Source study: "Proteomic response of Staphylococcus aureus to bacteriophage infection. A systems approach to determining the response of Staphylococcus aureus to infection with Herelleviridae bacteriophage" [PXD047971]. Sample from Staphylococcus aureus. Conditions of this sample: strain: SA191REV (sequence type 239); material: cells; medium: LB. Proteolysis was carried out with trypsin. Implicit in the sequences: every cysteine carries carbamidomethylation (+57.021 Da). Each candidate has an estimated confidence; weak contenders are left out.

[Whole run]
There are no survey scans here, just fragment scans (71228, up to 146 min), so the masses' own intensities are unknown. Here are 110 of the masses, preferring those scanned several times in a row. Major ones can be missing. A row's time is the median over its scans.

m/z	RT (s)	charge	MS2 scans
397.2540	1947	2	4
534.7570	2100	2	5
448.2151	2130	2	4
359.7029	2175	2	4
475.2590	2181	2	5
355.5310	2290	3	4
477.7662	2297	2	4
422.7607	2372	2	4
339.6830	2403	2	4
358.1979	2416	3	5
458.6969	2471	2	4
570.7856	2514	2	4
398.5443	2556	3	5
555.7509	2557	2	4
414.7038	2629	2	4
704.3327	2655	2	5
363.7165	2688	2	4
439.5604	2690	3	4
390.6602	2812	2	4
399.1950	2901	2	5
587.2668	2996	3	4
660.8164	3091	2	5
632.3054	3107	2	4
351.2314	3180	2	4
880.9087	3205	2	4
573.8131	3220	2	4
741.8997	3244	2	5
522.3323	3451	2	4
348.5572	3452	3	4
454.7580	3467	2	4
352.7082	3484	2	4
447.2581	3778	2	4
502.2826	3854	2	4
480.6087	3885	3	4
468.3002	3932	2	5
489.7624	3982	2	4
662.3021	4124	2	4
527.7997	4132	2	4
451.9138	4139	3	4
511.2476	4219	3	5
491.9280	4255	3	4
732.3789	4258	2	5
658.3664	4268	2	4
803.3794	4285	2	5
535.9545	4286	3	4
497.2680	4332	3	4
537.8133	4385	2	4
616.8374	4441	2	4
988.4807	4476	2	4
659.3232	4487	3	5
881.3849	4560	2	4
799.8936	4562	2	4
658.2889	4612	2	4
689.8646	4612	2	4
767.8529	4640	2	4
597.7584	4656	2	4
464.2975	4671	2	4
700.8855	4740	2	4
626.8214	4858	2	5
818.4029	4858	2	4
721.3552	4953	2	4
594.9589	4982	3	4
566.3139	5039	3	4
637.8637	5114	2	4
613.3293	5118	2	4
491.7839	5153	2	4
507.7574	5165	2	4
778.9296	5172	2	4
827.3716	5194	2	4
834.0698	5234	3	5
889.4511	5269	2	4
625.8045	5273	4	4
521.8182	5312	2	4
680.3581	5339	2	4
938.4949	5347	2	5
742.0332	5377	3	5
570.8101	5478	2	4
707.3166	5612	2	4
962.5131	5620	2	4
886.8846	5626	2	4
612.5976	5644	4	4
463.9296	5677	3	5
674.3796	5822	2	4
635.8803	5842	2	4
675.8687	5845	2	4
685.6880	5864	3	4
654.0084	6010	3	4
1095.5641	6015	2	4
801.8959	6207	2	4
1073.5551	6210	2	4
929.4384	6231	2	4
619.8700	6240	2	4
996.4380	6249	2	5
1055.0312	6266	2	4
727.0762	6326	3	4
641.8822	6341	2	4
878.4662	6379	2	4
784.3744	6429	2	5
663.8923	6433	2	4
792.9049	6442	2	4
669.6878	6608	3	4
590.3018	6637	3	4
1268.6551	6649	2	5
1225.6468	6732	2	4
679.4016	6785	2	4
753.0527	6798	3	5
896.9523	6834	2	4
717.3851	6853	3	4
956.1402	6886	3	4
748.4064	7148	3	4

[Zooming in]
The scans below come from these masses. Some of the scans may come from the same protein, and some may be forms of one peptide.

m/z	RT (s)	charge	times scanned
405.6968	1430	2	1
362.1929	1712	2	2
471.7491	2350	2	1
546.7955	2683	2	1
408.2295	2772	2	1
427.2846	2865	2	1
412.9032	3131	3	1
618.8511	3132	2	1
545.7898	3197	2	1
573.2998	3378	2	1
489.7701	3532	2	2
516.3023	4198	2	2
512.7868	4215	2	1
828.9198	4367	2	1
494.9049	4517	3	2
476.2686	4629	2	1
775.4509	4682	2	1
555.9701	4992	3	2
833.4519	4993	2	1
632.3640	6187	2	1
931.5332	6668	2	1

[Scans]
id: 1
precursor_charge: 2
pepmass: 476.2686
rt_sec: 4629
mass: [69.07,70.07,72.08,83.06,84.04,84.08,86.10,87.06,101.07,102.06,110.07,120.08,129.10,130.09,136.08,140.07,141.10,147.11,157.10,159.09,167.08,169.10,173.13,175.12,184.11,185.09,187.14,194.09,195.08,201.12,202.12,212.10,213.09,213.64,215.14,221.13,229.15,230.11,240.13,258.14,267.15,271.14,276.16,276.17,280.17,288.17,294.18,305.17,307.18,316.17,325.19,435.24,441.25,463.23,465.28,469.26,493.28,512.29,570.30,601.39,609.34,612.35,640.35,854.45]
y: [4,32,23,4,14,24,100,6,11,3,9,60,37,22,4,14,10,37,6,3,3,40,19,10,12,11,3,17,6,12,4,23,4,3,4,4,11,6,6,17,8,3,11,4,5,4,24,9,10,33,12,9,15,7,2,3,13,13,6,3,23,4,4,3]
Peaks accounted for: y1 +K (147.11) | y2 +F (294.18) | y3 +F (441.25) | y4 +A (512.29) | y5 +P (609.34) | y5 2+ (305.17) | b2 +QT (230.11) | y1-H2O (129.10) | y1-NH3 (130.09) | y2-H2O (276.17) | b2-H2O (212.10) | b2-NH3 (213.09) | b3-H2O (325.19) | b5-H2O (493.28) | b6-H2O (640.35) | a1 (101.07) | a2 (202.12) | internal PA-CO (141.10) | internal PA (169.10) | internal TI-CO (187.14) | internal TI (215.14) | internal PAF (316.17) | internal PAFF (463.23) | imm. P (70.07) | imm. Q-NH3 (84.04) | imm. K-NH3 (84.08) | imm. L/I (86.10) | imm. F (120.08)
Match: QTIPAFFK
Confidence: 99%
Source protein: Glycerophosphodiester phosphodiesterase (GAY51_10870, A0A6A9GWD0)

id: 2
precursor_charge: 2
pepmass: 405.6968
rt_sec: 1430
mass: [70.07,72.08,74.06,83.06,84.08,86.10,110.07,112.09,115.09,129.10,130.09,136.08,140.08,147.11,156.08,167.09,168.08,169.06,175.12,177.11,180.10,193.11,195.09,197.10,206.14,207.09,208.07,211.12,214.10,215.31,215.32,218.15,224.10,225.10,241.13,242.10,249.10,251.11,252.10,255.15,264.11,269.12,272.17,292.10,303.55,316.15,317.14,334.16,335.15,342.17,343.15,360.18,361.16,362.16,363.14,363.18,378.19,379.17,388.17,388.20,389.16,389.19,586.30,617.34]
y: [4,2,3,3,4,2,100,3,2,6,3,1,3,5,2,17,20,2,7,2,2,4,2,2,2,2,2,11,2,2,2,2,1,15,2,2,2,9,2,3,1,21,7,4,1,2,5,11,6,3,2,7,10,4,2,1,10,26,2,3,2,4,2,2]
Peaks accounted for: no ion series assigned
Match: no confident match

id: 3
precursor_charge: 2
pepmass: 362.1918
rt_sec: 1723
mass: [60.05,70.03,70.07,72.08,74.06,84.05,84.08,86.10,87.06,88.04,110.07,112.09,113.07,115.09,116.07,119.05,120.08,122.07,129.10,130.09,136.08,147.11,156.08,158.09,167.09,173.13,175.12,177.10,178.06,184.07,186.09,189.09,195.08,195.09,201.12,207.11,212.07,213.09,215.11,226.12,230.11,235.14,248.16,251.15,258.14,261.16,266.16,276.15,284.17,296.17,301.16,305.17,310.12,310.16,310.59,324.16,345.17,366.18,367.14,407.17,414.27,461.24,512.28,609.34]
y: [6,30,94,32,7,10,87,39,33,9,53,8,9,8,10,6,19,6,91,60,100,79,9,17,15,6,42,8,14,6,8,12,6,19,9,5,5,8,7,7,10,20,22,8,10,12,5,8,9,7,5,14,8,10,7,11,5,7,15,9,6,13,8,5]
Peaks accounted for: y1 +K (147.11) | y4 +GPI (414.27) | b2 +GH (195.09) | b3 +D (310.12) | b4 +G (367.14) | b4 2+ (184.07) | y1-H2O (129.10) | y1-NH3 (130.09) | a2 (167.09) | internal HDGP (407.17) | imm. P (70.07) | imm. K-NH3 (84.08) | imm. L/I (86.10) | imm. D (88.04) | imm. H (110.07)
Match: GHDGPIK
Confidence: 45%
Other possibilities: other (confidence 55%)
Source protein: Oxygen-dependent choline dehydrogenase (betA, P60336), if the peptide is right

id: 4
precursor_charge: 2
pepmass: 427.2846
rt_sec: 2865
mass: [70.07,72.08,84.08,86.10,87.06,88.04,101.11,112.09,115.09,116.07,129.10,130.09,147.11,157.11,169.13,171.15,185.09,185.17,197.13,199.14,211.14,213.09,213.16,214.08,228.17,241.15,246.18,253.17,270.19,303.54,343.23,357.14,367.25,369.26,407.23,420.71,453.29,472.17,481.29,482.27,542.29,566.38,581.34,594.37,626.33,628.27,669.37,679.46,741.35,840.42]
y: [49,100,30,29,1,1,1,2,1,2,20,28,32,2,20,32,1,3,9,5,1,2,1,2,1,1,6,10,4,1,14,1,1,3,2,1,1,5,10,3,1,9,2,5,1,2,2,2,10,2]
Peaks accounted for: y1 +K (147.11) | b3 +RPI (367.25) | b4 +N (481.29) | b4 2+ (241.15) | b5 +L (594.37) | y1-H2O (129.10) | y1-NH3 (130.09) | a4 (453.29) | a5 (566.38) | imm. P (70.07) | imm. K-NH3 (84.08) | imm. L/I (86.10) | imm. N (87.06) | imm. K (101.11) | imm. R-NH3 (112.09)
Match: RPINLLK
Confidence: 85%
Other possibilities: other (confidence 15%)
Source protein: 1-acyl-sn-glycerol-3-phosphate acyltransferase (plsC, A0A0Z4YCD1)

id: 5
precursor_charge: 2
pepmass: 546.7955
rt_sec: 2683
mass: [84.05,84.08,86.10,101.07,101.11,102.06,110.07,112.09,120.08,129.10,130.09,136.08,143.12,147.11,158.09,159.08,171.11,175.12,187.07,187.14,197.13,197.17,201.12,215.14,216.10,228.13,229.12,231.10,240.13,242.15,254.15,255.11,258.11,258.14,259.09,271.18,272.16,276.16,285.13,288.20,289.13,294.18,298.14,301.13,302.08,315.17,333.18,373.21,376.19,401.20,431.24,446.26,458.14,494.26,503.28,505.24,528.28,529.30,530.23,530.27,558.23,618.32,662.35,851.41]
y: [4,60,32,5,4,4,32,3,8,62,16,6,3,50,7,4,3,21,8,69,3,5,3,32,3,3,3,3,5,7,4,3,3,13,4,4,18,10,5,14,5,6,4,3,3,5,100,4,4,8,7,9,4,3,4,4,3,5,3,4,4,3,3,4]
Peaks accounted for: y1 +K (147.11) | y2 +F (294.18) | y3 +H (431.24) | y5 2+ +AY (333.18) | y7 +DA (851.41) | b6 (662.35) | y1-H2O (129.10) | y1-NH3 (130.09) | a1 (101.11) | internal DAA (258.11) | imm. K-NH3 (84.08) | imm. L/I (86.10) | imm. H (110.07) | imm. F (120.08) | imm. Y (136.08)
Match: KLDAAYHFK
Confidence: 98%
Source protein: Glycerophosphodiester phosphodiesterase (GAY51_10870, A0A6A9GWD0)

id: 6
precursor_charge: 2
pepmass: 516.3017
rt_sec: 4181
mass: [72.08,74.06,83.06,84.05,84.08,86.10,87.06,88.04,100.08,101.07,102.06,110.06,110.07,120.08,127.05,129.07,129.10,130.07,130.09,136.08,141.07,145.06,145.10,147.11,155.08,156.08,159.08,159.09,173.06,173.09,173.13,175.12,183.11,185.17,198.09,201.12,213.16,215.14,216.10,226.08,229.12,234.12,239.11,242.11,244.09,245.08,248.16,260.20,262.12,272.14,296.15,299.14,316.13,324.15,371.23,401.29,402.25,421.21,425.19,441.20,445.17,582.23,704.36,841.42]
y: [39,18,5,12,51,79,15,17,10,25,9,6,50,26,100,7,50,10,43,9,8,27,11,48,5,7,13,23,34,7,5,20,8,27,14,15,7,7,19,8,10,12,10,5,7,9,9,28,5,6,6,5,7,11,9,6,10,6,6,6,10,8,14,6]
Peaks accounted for: no ion series assigned
Match: unknown

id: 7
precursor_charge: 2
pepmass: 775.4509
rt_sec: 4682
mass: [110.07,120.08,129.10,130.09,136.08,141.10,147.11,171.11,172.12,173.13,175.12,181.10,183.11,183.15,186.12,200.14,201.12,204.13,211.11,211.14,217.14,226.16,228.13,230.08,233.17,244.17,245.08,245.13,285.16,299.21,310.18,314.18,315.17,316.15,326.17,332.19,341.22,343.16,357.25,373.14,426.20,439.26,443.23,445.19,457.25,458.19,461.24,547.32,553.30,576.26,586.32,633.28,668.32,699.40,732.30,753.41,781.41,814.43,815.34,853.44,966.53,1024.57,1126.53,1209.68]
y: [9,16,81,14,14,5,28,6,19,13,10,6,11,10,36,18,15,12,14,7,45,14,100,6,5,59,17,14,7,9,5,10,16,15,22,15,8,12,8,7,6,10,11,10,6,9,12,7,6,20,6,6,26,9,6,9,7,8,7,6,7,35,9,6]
Peaks accounted for: y1 +K (147.11) | y2 +P (244.17) | y3 +L (357.25) | y5 +ND (586.32) | y6 +I (699.40) | y7 +D (814.43) | y9 +PI (1024.57) | y11 +GK (1209.68) | b2 +IN (228.13) | b3 +I (341.22) | y1-H2O (129.10) | y1-NH3 (130.09) | y2-H2O (226.16) | b2-NH3 (211.11) | a2 (200.14) | internal NIG (285.16) | internal IGK (299.21) | internal PID (326.17) | internal DIN (343.16) | internal PIDI (439.26) | internal DIND (458.19) | internal PIDIN (553.30) | internal PIDIND (668.32)
Match: INIGKPIDINDLPK
Confidence: 99%
Source protein: 1-acyl-sn-glycerol-3-phosphate acyltransferase (plsC, A0A0Z4YCD1)

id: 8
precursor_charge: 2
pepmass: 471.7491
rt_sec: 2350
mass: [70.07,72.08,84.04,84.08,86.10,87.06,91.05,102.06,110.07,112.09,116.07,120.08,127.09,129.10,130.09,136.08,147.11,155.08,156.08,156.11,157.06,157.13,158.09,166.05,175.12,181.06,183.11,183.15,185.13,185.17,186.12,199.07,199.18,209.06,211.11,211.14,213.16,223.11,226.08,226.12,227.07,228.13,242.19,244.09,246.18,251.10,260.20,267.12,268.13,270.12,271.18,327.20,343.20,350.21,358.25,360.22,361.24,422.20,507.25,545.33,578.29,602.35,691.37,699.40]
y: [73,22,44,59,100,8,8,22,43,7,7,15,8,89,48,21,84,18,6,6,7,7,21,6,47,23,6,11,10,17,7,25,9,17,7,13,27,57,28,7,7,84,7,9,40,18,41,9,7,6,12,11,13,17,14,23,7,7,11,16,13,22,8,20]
Peaks accounted for: y1 +K (147.11) | y2 +L (260.20) | y3 +T (361.24) | y5 +PS (545.33) | y6 +G (602.35) | y7 +P (699.40) | y7 2+ (350.21) | b2 +EN (244.09) | y1-H2O (129.10) | y1-NH3 (130.09) | y2-H2O (242.19) | b2-H2O (226.08) | b2-NH3 (227.07) | a1 (102.06) | imm. P (70.07) | imm. E-H2O (84.04) | imm. K-NH3 (84.08) | imm. L/I (86.10) | imm. N (87.06)
Match: ENPGPSTLK
Confidence: 99%
Source protein: 1-acyl-sn-glycerol-3-phosphate acyltransferase (plsC, A0A0Z4YCD1)

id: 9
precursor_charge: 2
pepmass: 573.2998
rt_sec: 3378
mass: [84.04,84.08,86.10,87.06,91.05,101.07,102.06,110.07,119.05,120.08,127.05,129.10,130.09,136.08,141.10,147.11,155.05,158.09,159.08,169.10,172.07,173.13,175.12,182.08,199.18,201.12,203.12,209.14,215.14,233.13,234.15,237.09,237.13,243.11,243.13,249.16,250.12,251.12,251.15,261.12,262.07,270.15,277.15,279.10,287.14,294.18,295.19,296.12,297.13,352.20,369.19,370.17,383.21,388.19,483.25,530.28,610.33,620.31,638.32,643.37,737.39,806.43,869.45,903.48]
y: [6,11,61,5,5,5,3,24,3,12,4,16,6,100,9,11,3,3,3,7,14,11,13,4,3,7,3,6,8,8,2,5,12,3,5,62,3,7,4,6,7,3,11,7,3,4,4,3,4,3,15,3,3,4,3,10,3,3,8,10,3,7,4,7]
Peaks accounted for: y1 +R (175.12) | y3 +AH (383.21) | y4 +F (530.28) | y5 +I (643.37) | y6 +Y (806.43) | y7 +P (903.48) | b2 +GN (172.07) | b3 +A (243.11) | y1-NH3 (158.09) | b2-NH3 (155.05) | internal AP-CO (141.10) | internal AP (169.10) | internal PY-CO (233.13) | internal YI-CO (249.16) | internal PY (261.12) | internal YI (277.15) | imm. L/I (86.10) | imm. N (87.06) | imm. H (110.07) | imm. F (120.08) | imm. Y (136.08)
Match: GNAPYIFAHR
Confidence: 90%
Source protein: Glycerophosphodiester phosphodiesterase (GAY51_10870, A0A6A9GWD0)

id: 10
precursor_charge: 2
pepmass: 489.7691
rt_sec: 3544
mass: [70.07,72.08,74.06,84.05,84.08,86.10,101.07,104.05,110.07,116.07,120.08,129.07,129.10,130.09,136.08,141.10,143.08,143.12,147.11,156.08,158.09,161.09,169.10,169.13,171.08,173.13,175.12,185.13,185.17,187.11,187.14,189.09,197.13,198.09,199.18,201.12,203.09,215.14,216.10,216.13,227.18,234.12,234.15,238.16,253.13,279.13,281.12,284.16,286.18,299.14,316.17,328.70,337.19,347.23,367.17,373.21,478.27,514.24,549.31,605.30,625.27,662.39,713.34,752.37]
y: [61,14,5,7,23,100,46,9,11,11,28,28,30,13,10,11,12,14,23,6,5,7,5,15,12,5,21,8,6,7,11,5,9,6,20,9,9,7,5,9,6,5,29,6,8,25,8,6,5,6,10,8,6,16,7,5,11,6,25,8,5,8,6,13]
Peaks accounted for: y1 +K (147.11) | y2 +S (234.15) | y3 +L (347.23) | y4 +M (478.27) | y5 +A (549.31) | y6 +I (662.39) | b2 +GA (129.07) | b3 +S (216.10) | y1-H2O (129.10) | y1-NH3 (130.09) | y2-H2O (216.13) | b3-H2O (198.09) | b4-H2O (299.14) | a2 (101.07) | internal TIA (286.18) | internal IAM (316.17) | internal ASTI (373.21) | imm. T (74.06) | imm. K-NH3 (84.08) | imm. L/I (86.10) | imm. M (104.05)
Match: GASTIAMLSK
Confidence: 99%
Source protein: 1-acyl-sn-glycerol-3-phosphate acyltransferase (plsC, A0A0Z4YCD1)

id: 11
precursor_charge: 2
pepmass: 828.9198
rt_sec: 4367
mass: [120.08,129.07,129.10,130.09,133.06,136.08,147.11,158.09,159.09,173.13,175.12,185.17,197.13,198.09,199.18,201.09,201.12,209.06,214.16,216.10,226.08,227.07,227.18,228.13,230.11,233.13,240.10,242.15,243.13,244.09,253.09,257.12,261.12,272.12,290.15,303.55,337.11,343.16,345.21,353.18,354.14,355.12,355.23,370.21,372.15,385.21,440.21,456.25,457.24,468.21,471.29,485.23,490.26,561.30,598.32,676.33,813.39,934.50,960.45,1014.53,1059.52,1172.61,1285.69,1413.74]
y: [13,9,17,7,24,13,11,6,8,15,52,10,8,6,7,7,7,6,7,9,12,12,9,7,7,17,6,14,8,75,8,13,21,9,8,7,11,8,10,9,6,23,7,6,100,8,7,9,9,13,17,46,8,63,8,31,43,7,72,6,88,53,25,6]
Peaks accounted for: y1 +R (175.12) | y2 +D (290.15) | y4 +TV (490.26) | y5 +A (561.30) | y6 +D (676.33) | y7 +H (813.39) | y8 +F (960.45) | y9 +V (1059.52) | y10 +I (1172.61) | y11 +L (1285.69) | y12 +Q (1413.74) | b2 +DQ (244.09) | b3 +Q (372.15) | b4 +L (485.23) | b5 +I (598.32) | y1-NH3 (158.09) | b2-H2O (226.08) | b2-NH3 (227.07) | b3-H2O (354.14) | b3-NH3 (355.12) | b4-NH3 (468.21) | a2 (216.10) | a4 (457.24) | internal TV-CO (173.13) | internal LI-CO (199.18) | internal TV (201.12) | internal QL-CO (214.16) | internal LI (227.18) | internal QL (242.15) | internal HD (253.09) | internal QQ (257.12) | internal QLI (355.23) | internal QQL (370.21) | imm. F (120.08)
Match: DQQLIVFHDATVDR
Confidence: 99%
Source protein: Glycerophosphodiester phosphodiesterase (GAY51_10870, A0A6A9GWD0)

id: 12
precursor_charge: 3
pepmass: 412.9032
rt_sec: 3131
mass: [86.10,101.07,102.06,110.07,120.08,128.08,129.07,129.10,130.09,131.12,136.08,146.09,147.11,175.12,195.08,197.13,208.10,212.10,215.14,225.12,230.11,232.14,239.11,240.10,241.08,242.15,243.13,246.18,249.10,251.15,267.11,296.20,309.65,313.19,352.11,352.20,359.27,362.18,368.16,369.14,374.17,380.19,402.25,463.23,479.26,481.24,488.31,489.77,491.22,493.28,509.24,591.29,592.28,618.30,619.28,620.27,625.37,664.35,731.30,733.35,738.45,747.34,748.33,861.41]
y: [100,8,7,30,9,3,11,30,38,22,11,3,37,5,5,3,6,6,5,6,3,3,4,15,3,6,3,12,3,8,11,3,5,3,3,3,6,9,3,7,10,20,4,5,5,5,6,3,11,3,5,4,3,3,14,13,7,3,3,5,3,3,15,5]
Peaks accounted for: y1 +K (147.11) | y2 +V (246.18) | y3 +I (359.27) | y4 +E (488.31) | y5 +H (625.37) | y5 2+ (313.19) | y6 +L (738.45) | b2 +LQ (242.15) | y1-H2O (129.10) | y1-NH3 (130.09) | y8-NH3 2+ (489.77) | b2-NH3 (225.12) | b3-H2O (352.20) | b4-H2O (481.24) | b7-NH3 (861.41) | internal EL-CO (215.14) | internal HE-CO (239.11) | internal EL (243.13) | internal HE-H2O (249.10) | internal LH (251.15) | internal HE (267.11) | internal ELH-H2O (362.18) | internal ELH (380.19) | internal HEIV (479.26) | internal LHEI (493.28) | internal ELHE (509.24) | imm. L/I (86.10) | imm. Q (101.07) | imm. E (102.06) | imm. H (110.07)
Match: LQQELHEIVK
Confidence: 98%
Source protein: 1-acyl-sn-glycerol-3-phosphate acyltransferase (plsC, A0A0Z4YCD1)

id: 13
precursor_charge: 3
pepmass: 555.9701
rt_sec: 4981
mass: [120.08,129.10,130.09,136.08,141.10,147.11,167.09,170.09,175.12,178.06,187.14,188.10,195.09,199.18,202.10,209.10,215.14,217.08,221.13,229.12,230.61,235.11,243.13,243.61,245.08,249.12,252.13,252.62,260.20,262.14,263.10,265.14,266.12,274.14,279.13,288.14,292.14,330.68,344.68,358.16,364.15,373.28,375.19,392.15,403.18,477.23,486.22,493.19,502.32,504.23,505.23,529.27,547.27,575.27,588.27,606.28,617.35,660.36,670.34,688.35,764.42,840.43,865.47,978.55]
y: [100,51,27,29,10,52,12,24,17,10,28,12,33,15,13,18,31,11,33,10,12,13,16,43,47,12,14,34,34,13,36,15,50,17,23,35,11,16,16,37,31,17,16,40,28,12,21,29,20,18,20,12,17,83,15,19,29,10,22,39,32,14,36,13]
Peaks accounted for: y1 +K (147.11) | y2 +L (260.20) | y3 +L (373.28) | y3 2+ (187.14) | y4 +E (502.32) | y5 +D (617.35) | y6 +F (764.42) | y7 +T (865.47) | y8 +L (978.55) | b2 +GH (195.09) | b3 +A (266.12) | b4 +H (403.18) | b4 2+ (202.10) | b5 +T (504.23) | b5 2+ (252.62) | b6 +A (575.27) | b6 2+ (288.14) | b7 +I (688.35) | b7 2+ (344.68) | y1-H2O (129.10) | y1-NH3 (130.09) | b5-H2O (486.22) | b5-H2O 2+ (243.61) | b6-H2O 2+ (279.13) | b7-H2O (670.34) | a2 (167.09) | a4 (375.19) | a6 (547.27) | a7 (660.36) | internal HA (209.10) | internal LT (215.14) | internal DE-CO (217.08) | internal TF-CO (221.13) | internal FD-CO (235.11) | internal EL (243.13) | internal DE (245.08) | internal TF (249.12) | internal FD (263.10) | internal DEL (358.16) | internal TFD (364.15) | internal FDE (392.15) | internal LTFD (477.23) | internal TFDE (493.19) | internal FDEL (505.23) | imm. F (120.08)
Match: GHAHTAILTFDELLK
Confidence: 99%
Source protein: Glycerophosphodiester phosphodiesterase (GAY51_10870, A0A6A9GWD0)

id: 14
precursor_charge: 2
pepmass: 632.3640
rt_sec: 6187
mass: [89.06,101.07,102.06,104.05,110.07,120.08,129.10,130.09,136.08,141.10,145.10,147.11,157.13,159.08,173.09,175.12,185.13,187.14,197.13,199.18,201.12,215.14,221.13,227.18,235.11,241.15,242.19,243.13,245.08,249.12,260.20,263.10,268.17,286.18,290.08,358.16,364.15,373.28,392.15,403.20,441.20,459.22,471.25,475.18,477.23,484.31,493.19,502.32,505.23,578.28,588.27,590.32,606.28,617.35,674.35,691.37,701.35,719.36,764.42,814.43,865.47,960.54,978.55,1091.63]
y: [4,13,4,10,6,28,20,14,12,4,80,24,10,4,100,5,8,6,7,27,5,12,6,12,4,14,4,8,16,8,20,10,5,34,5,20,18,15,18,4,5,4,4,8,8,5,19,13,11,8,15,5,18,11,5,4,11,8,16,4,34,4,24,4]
Against scan 13, this peptide measures about 402.18 Da lighter. Recurring here: scan 13's y1, y2, y3, y4, y5, y6, y7 and y8. Shifted by that mass: that scan's b6 to 173.09 (b2 here), b7 to 286.18 (b3 here).
Peaks accounted for: y1 +K (147.11) | y2 +L (260.20) | y3 +L (373.28) | y4 +E (502.32) | y5 +D (617.35) | y6 +F (764.42) | y7 +T (865.47) | y8 +L (978.55) | y9 +I (1091.63) | b2 +TA (173.09) | b3 +I (286.18) | y1-H2O (129.10) | y1-NH3 (130.09) | y2-H2O (242.19) | y4-H2O (484.31) | y8-H2O (960.54) | b3-H2O (268.17) | a2 (145.10) | internal AI-CO (157.13) | internal AI (185.13) | internal LT-CO (187.14) | internal LT-H2O (197.13) | internal IL-CO (199.18) | internal LT (215.14) | internal TF-CO (221.13) | internal IL (227.18) | internal FD-CO (235.11) | internal EL (243.13) | internal DE (245.08) | internal TF (249.12) | internal FD (263.10) | internal DEL (358.16) | internal TFD (364.15) | internal FDE (392.15) | internal DELL (471.25) | internal LTFD (477.23) | internal TFDE (493.19) | internal FDEL (505.23) | imm. E (102.06) | imm. F (120.08)
Match: TAILTFDELLK
Confidence: 99%
Source protein: Glycerophosphodiester phosphodiesterase (GAY51_10870, A0A6A9GWD0)

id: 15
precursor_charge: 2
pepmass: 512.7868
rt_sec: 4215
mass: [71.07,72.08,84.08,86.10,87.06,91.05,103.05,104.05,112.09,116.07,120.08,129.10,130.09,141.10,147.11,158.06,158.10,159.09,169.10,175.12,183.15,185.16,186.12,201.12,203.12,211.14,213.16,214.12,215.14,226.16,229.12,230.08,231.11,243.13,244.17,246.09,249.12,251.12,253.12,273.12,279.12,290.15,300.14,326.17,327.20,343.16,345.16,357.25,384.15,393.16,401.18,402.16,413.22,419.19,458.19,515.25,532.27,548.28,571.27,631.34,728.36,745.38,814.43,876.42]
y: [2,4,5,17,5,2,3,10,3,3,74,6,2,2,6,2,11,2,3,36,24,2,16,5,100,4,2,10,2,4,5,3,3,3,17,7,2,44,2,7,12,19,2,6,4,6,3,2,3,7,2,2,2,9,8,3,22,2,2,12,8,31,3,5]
Relative to scan 7, this peptide measures about 525.33 Da lighter. Recurring here: that scan's y1, y2, y3 and y7.
Peaks accounted for: y1 +K (147.11) | y2 +P (244.17) | y3 +L (357.25) | y7 (814.43) | b2 +PI (211.14) | b3 +D (326.17) | y1-H2O (129.10) | y1-NH3 (130.09) | y2-H2O (226.16) | a2 (183.15) | imm. K-NH3 (84.08) | imm. L/I (86.10) | imm. N (87.06)
Match: PIDINDLPK
Confidence: 65%
Other possibilities: other (confidence 35%)
Source protein: 1-acyl-sn-glycerol-3-phosphate acyltransferase (plsC, A0A0Z4YCD1), if the peptide is right

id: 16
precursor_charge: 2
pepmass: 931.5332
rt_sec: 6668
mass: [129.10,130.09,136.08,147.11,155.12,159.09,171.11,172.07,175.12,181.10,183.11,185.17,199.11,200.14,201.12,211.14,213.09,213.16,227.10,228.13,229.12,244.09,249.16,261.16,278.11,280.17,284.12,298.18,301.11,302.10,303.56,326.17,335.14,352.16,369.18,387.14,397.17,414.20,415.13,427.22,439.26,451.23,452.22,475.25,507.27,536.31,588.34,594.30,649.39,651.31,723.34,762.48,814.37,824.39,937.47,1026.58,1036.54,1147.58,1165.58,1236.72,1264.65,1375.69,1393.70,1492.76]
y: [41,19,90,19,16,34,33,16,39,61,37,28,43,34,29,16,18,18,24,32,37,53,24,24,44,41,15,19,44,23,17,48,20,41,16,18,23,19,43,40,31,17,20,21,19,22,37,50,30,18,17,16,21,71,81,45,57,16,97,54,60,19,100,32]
Peaks accounted for: y1 +K (147.11) | y3 +GG (261.16) | y5 +VD (475.25) | y6 +I (588.34) | y10 (1026.58) | y12 +PL (1236.72) | b2 +VL (213.16) | y1-H2O (129.10) | y1-NH3 (130.09) | a2 (185.17)
Match: VLNEGLPLPDLIIVDGGK
Confidence: 90%
Source protein: UvrABC system protein C (uvrC, Q9ZEH3)
Probable co-eluting peptide: GNPTVEVEVLTESGAFGR/2 at m/z 931.47, with b2 (172.07) | y1 (175.12) | y5 (507.27) | y6 (594.30) | y7 (723.34) | y8 (824.39) | y9 (937.47) | y10 (1036.54) | y11 (1165.58) | y12 (1264.65) | y13 (1393.70) | y14 (1492.76)

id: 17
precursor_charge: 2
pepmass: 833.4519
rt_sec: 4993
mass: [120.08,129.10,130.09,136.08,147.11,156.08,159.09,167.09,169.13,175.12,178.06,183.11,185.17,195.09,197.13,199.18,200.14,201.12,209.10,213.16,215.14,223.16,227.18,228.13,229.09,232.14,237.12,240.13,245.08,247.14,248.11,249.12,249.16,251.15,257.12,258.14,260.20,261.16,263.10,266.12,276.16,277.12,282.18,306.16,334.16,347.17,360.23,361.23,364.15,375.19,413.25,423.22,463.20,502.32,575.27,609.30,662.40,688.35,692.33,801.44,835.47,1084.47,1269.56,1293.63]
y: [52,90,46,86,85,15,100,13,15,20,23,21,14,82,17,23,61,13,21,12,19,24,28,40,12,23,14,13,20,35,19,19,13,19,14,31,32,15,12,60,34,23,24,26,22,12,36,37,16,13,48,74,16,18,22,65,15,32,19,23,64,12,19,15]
The same neutral mass as scan 13, in a different charge state and at about the same time. Recurring here: scan 13's b2, b3, b6, b7, y1, y2 and y4.
Peaks accounted for: y1 +K (147.11) | y2 +L (260.20) | y4 +EL (502.32) | b2 +GH (195.09) | b3 +A (266.12) | b6 +HTA (575.27) | b7 +I (688.35) | b8 +L (801.44) | b12 (1293.63) | y1-H2O (129.10) | y1-NH3 (130.09) | b3-H2O (248.11) | a2 (167.09) | internal TFD (364.15) | imm. F (120.08)
Match: GHAHTAILTFDELLK
Confidence: 99%
Source protein: Glycerophosphodiester phosphodiesterase (GAY51_10870, A0A6A9GWD0)

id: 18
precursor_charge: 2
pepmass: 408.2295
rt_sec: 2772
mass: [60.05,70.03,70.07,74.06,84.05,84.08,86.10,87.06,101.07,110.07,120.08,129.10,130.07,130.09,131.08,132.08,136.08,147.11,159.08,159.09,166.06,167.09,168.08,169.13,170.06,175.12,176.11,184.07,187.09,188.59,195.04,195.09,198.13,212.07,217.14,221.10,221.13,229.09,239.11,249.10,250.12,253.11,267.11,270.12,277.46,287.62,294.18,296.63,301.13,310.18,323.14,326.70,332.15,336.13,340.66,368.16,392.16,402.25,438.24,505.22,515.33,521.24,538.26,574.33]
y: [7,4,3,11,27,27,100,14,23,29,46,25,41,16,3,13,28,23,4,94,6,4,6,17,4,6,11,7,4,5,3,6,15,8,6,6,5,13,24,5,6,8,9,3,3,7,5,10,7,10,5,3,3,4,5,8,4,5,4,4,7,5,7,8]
Peaks accounted for: y1 +R (175.12) | y4 +LGG (402.25) | y5 +L (515.33) | y6 2+ +H (326.70) | b2 +YH (301.13) | imm. L/I (86.10) | imm. H (110.07) | imm. Y (136.08)
Match: YHLLGGR
Confidence: 90%
Source protein: Glycerophosphodiester phosphodiesterase (GAY51_10870, A0A6A9GWD0)

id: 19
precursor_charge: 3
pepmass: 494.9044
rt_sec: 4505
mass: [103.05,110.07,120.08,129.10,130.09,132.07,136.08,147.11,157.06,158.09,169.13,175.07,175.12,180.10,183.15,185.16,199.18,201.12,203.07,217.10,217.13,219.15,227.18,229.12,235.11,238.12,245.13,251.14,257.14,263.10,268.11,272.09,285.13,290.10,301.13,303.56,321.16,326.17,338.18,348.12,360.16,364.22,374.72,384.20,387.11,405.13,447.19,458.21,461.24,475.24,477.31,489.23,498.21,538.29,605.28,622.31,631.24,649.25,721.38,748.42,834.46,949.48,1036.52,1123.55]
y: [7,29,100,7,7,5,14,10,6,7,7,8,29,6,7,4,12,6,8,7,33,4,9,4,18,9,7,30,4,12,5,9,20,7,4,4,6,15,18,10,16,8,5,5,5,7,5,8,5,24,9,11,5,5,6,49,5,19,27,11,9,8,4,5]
Peaks accounted for: y1 +R (175.12) | y2 +Y (338.18) | y3 +H (475.24) | y3 2+ (238.12) | y4 +F (622.31) | y5 +V (721.38) | y6 +I (834.46) | y7 +D (949.48) | y8 +S (1036.52) | y9 +S (1123.55) | b2 +PF (245.13) | b3 +D (360.16) | b4 +S (447.19) | b6 +SD (649.25) | y1-NH3 (158.09) | y2-NH3 (321.16) | y3-NH3 (458.21) | y4-NH3 (605.28) | b6-H2O (631.24) | a2 (217.13) | precursor-NH3 3+ (489.23) | internal SS-H2O (157.06) | internal SS (175.07) | internal DI-CO (201.12) | internal DS (203.07) | internal DI (229.12) | internal FD-CO (235.11) | internal FH-CO (257.14) | internal FD (263.10) | internal DSS-H2O (272.09) | internal FH (285.13) | internal DSS (290.10) | internal HY (301.13) | internal VFH (384.20) | internal DSSD (405.13) | imm. H (110.07) | imm. F (120.08) | imm. Y (136.08)
Match: PFDSSDIVFHYR
Confidence: 99%
Source protein: GntR family transcriptional regulator (D7S40_06700, A0A641A985)

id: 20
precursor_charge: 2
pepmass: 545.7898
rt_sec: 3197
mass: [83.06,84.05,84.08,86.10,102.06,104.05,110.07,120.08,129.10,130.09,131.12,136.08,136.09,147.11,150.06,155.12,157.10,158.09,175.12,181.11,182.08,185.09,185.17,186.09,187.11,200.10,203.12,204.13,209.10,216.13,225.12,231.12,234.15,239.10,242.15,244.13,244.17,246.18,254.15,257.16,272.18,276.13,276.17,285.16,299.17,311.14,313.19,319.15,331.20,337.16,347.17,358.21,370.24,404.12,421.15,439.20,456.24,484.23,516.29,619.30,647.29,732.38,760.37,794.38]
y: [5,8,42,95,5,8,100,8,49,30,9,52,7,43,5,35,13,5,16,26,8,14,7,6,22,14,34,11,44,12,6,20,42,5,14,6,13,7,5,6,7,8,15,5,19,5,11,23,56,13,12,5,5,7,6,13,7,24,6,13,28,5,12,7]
Peaks accounted for: y1 +K (147.11) | y2 +S (234.15) | y3 +P (331.20) | b2 +HA (209.10) | b3 +Q (337.16) | b4 +F (484.23) | b5 +Y (647.29) | b6 +I (760.37) | y1-H2O (129.10) | y1-NH3 (130.09) | y2-H2O (216.13) | y3-H2O (313.19) | b3-H2O (319.15) | a2 (181.11) | a4 (456.24) | a5 (619.30) | a6 (732.38) | internal PS-CO (157.10) | internal PS (185.09) | internal AQ (200.10) | internal QF (276.13) | internal FY (311.14) | internal AQF (347.17) | internal QFY (439.20) | imm. Q-NH3 (84.05) | imm. K-NH3 (84.08) | imm. L/I (86.10) | imm. H (110.07) | imm. F (120.08) | imm. Y (136.08)
Match: HAQFYIPSK
Confidence: 99%
Source protein: GntR family transcriptional regulator (D7S40_06700, A0A641A985)

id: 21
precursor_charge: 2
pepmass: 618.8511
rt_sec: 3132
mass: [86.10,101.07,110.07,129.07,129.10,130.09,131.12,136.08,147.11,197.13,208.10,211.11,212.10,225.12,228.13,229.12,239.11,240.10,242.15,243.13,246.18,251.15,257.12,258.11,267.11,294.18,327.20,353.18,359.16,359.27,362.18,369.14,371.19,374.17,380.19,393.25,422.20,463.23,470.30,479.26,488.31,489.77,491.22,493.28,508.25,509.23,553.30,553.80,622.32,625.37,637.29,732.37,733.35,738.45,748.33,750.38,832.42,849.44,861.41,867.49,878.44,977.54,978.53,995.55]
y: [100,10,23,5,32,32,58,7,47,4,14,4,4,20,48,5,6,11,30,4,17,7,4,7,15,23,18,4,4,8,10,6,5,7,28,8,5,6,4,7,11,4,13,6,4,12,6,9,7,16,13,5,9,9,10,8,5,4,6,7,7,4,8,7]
Same neutral mass as scan 12, in a different charge state and at about the same time. Shared peaks include that scan's b2, y1, y2, y3, y4, y5 and y6.
Peaks accounted for: y1 +K (147.11) | y2 +V (246.18) | y3 +I (359.27) | y4 +E (488.31) | y5 +H (625.37) | y6 +L (738.45) | y7 +E (867.49) | y8 +Q (995.55) | b2 +LQ (242.15) | b7 (878.44) | y1-H2O (129.10) | y1-NH3 (130.09) | y4-H2O (470.30) | y8-H2O (977.54) | y8-NH3 (978.53) | y8-NH3 2+ (489.77) | y9-H2O 2+ (553.30) | y9-NH3 2+ (553.80) | b2-NH3 (225.12) | b3-NH3 (353.18) | b6-NH3 (732.37) | b7-NH3 (861.41) | internal HE-CO (239.11) | internal QE-H2O (240.10) | internal EL (243.13) | internal LH (251.15) | internal QQ (257.12) | internal QE (258.11) | internal HE (267.11) | internal ELH-H2O (362.18) | internal QEL (371.19) | internal ELH (380.19) | internal HEIV (479.26) | internal LHEI (493.28) | internal QELH (508.25) | internal ELHE (509.23) | imm. L/I (86.10) | imm. Q (101.07) | imm. H (110.07)
Match: LQQELHEIVK
Confidence: 99%
Source protein: 1-acyl-sn-glycerol-3-phosphate acyltransferase (plsC, A0A0Z4YCD1)

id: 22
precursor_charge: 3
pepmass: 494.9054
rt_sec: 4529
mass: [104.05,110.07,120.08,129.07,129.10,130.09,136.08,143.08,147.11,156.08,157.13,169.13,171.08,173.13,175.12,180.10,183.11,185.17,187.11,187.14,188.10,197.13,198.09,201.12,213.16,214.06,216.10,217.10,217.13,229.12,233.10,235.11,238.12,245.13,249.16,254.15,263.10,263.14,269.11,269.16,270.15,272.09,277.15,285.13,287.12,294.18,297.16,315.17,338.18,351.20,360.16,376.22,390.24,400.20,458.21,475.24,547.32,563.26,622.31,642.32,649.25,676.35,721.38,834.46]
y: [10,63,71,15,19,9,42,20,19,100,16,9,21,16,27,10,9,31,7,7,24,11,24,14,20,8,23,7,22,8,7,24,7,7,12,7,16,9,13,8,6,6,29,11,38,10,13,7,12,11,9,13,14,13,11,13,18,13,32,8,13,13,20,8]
The same precursor as scan 19 and at about the same time. The peaks in common include scan 19's b6, y1, y2, y3, y3 2+, y4, y5 and y6.
Peaks accounted for: y1 +R (175.12) | y2 +Y (338.18) | y3 +H (475.24) | y3 2+ (238.12) | y4 +F (622.31) | y5 +V (721.38) | y6 +I (834.46) | b2 +PF (245.13) | b3 +D (360.16) | b6 +SSD (649.25) | y3-NH3 (458.21) | a2 (217.13) | imm. H (110.07) | imm. F (120.08) | imm. Y (136.08)
Match: PFDSSDIVFHYR
Confidence: 99%
Source protein: GntR family transcriptional regulator (D7S40_06700, A0A641A985)

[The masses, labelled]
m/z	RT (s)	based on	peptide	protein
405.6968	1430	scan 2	unlabelled	-
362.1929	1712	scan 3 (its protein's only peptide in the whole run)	GHDGPIK (only a guess)	betA, if the peptide is right (rests on one peptide)
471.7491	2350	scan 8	ENPGPSTLK	plsC
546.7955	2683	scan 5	KLDAAYHFK	Glycerophosphodiester phosphodiesterase (A0A6A9GWD0)
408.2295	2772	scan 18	YHLLGGR	Glycerophosphodiester phosphodiesterase (A0A6A9GWD0)
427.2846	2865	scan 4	RPINLLK	plsC
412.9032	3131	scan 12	LQQELHEIVK	plsC
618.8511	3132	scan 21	LQQELHEIVK	plsC
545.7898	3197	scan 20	HAQFYIPSK	GntR family transcriptional regulator (A0A641A985)
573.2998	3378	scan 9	GNAPYIFAHR	Glycerophosphodiester phosphodiesterase (A0A6A9GWD0)
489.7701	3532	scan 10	GASTIAMLSK	plsC
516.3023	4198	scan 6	unlabelled	-
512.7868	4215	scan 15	PIDINDLPK (uncertain)	plsC, if the peptide is right
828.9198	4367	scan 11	DQQLIVFHDATVDR	Glycerophosphodiester phosphodiesterase (A0A6A9GWD0)
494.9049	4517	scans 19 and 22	PFDSSDIVFHYR	GntR family transcriptional regulator (A0A641A985)
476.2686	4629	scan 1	QTIPAFFK	Glycerophosphodiester phosphodiesterase (A0A6A9GWD0)
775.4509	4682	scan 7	INIGKPIDINDLPK	plsC
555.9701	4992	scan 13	GHAHTAILTFDELLK	Glycerophosphodiester phosphodiesterase (A0A6A9GWD0)
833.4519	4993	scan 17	GHAHTAILTFDELLK	Glycerophosphodiester phosphodiesterase (A0A6A9GWD0)
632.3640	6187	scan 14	TAILTFDELLK	Glycerophosphodiester phosphodiesterase (A0A6A9GWD0)
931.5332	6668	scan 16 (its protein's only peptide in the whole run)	VLNEGLPLPDLIIVDGGK	uvrC (rests on one peptide)

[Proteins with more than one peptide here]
- Scans 1, 5, 9, 11, 13, 14, 17 and 18: 7 peptides of Glycerophosphodiester phosphodiesterase (GAY51_10870, A0A6A9GWD0). These scans cover residues 35-52, 86-99, 117-125, 135-149 and 226-232 of its 309 residues.
- Scans 4, 7, 8, 10, 12 and 21: 5 peptides of 1-acyl-sn-glycerol-3-phosphate acyltransferase (plsC, A0A0Z4YCD1). These scans cover residues 87-102, 126-135, 159-172 and 194-203 of its 205 residues. Scan 15 may belong here too.
- Scans 19, 20 and 22: 2 peptides of GntR family transcriptional regulator (D7S40_06700, A0A641A985). These scans cover residues 213-233 of its 234 residues.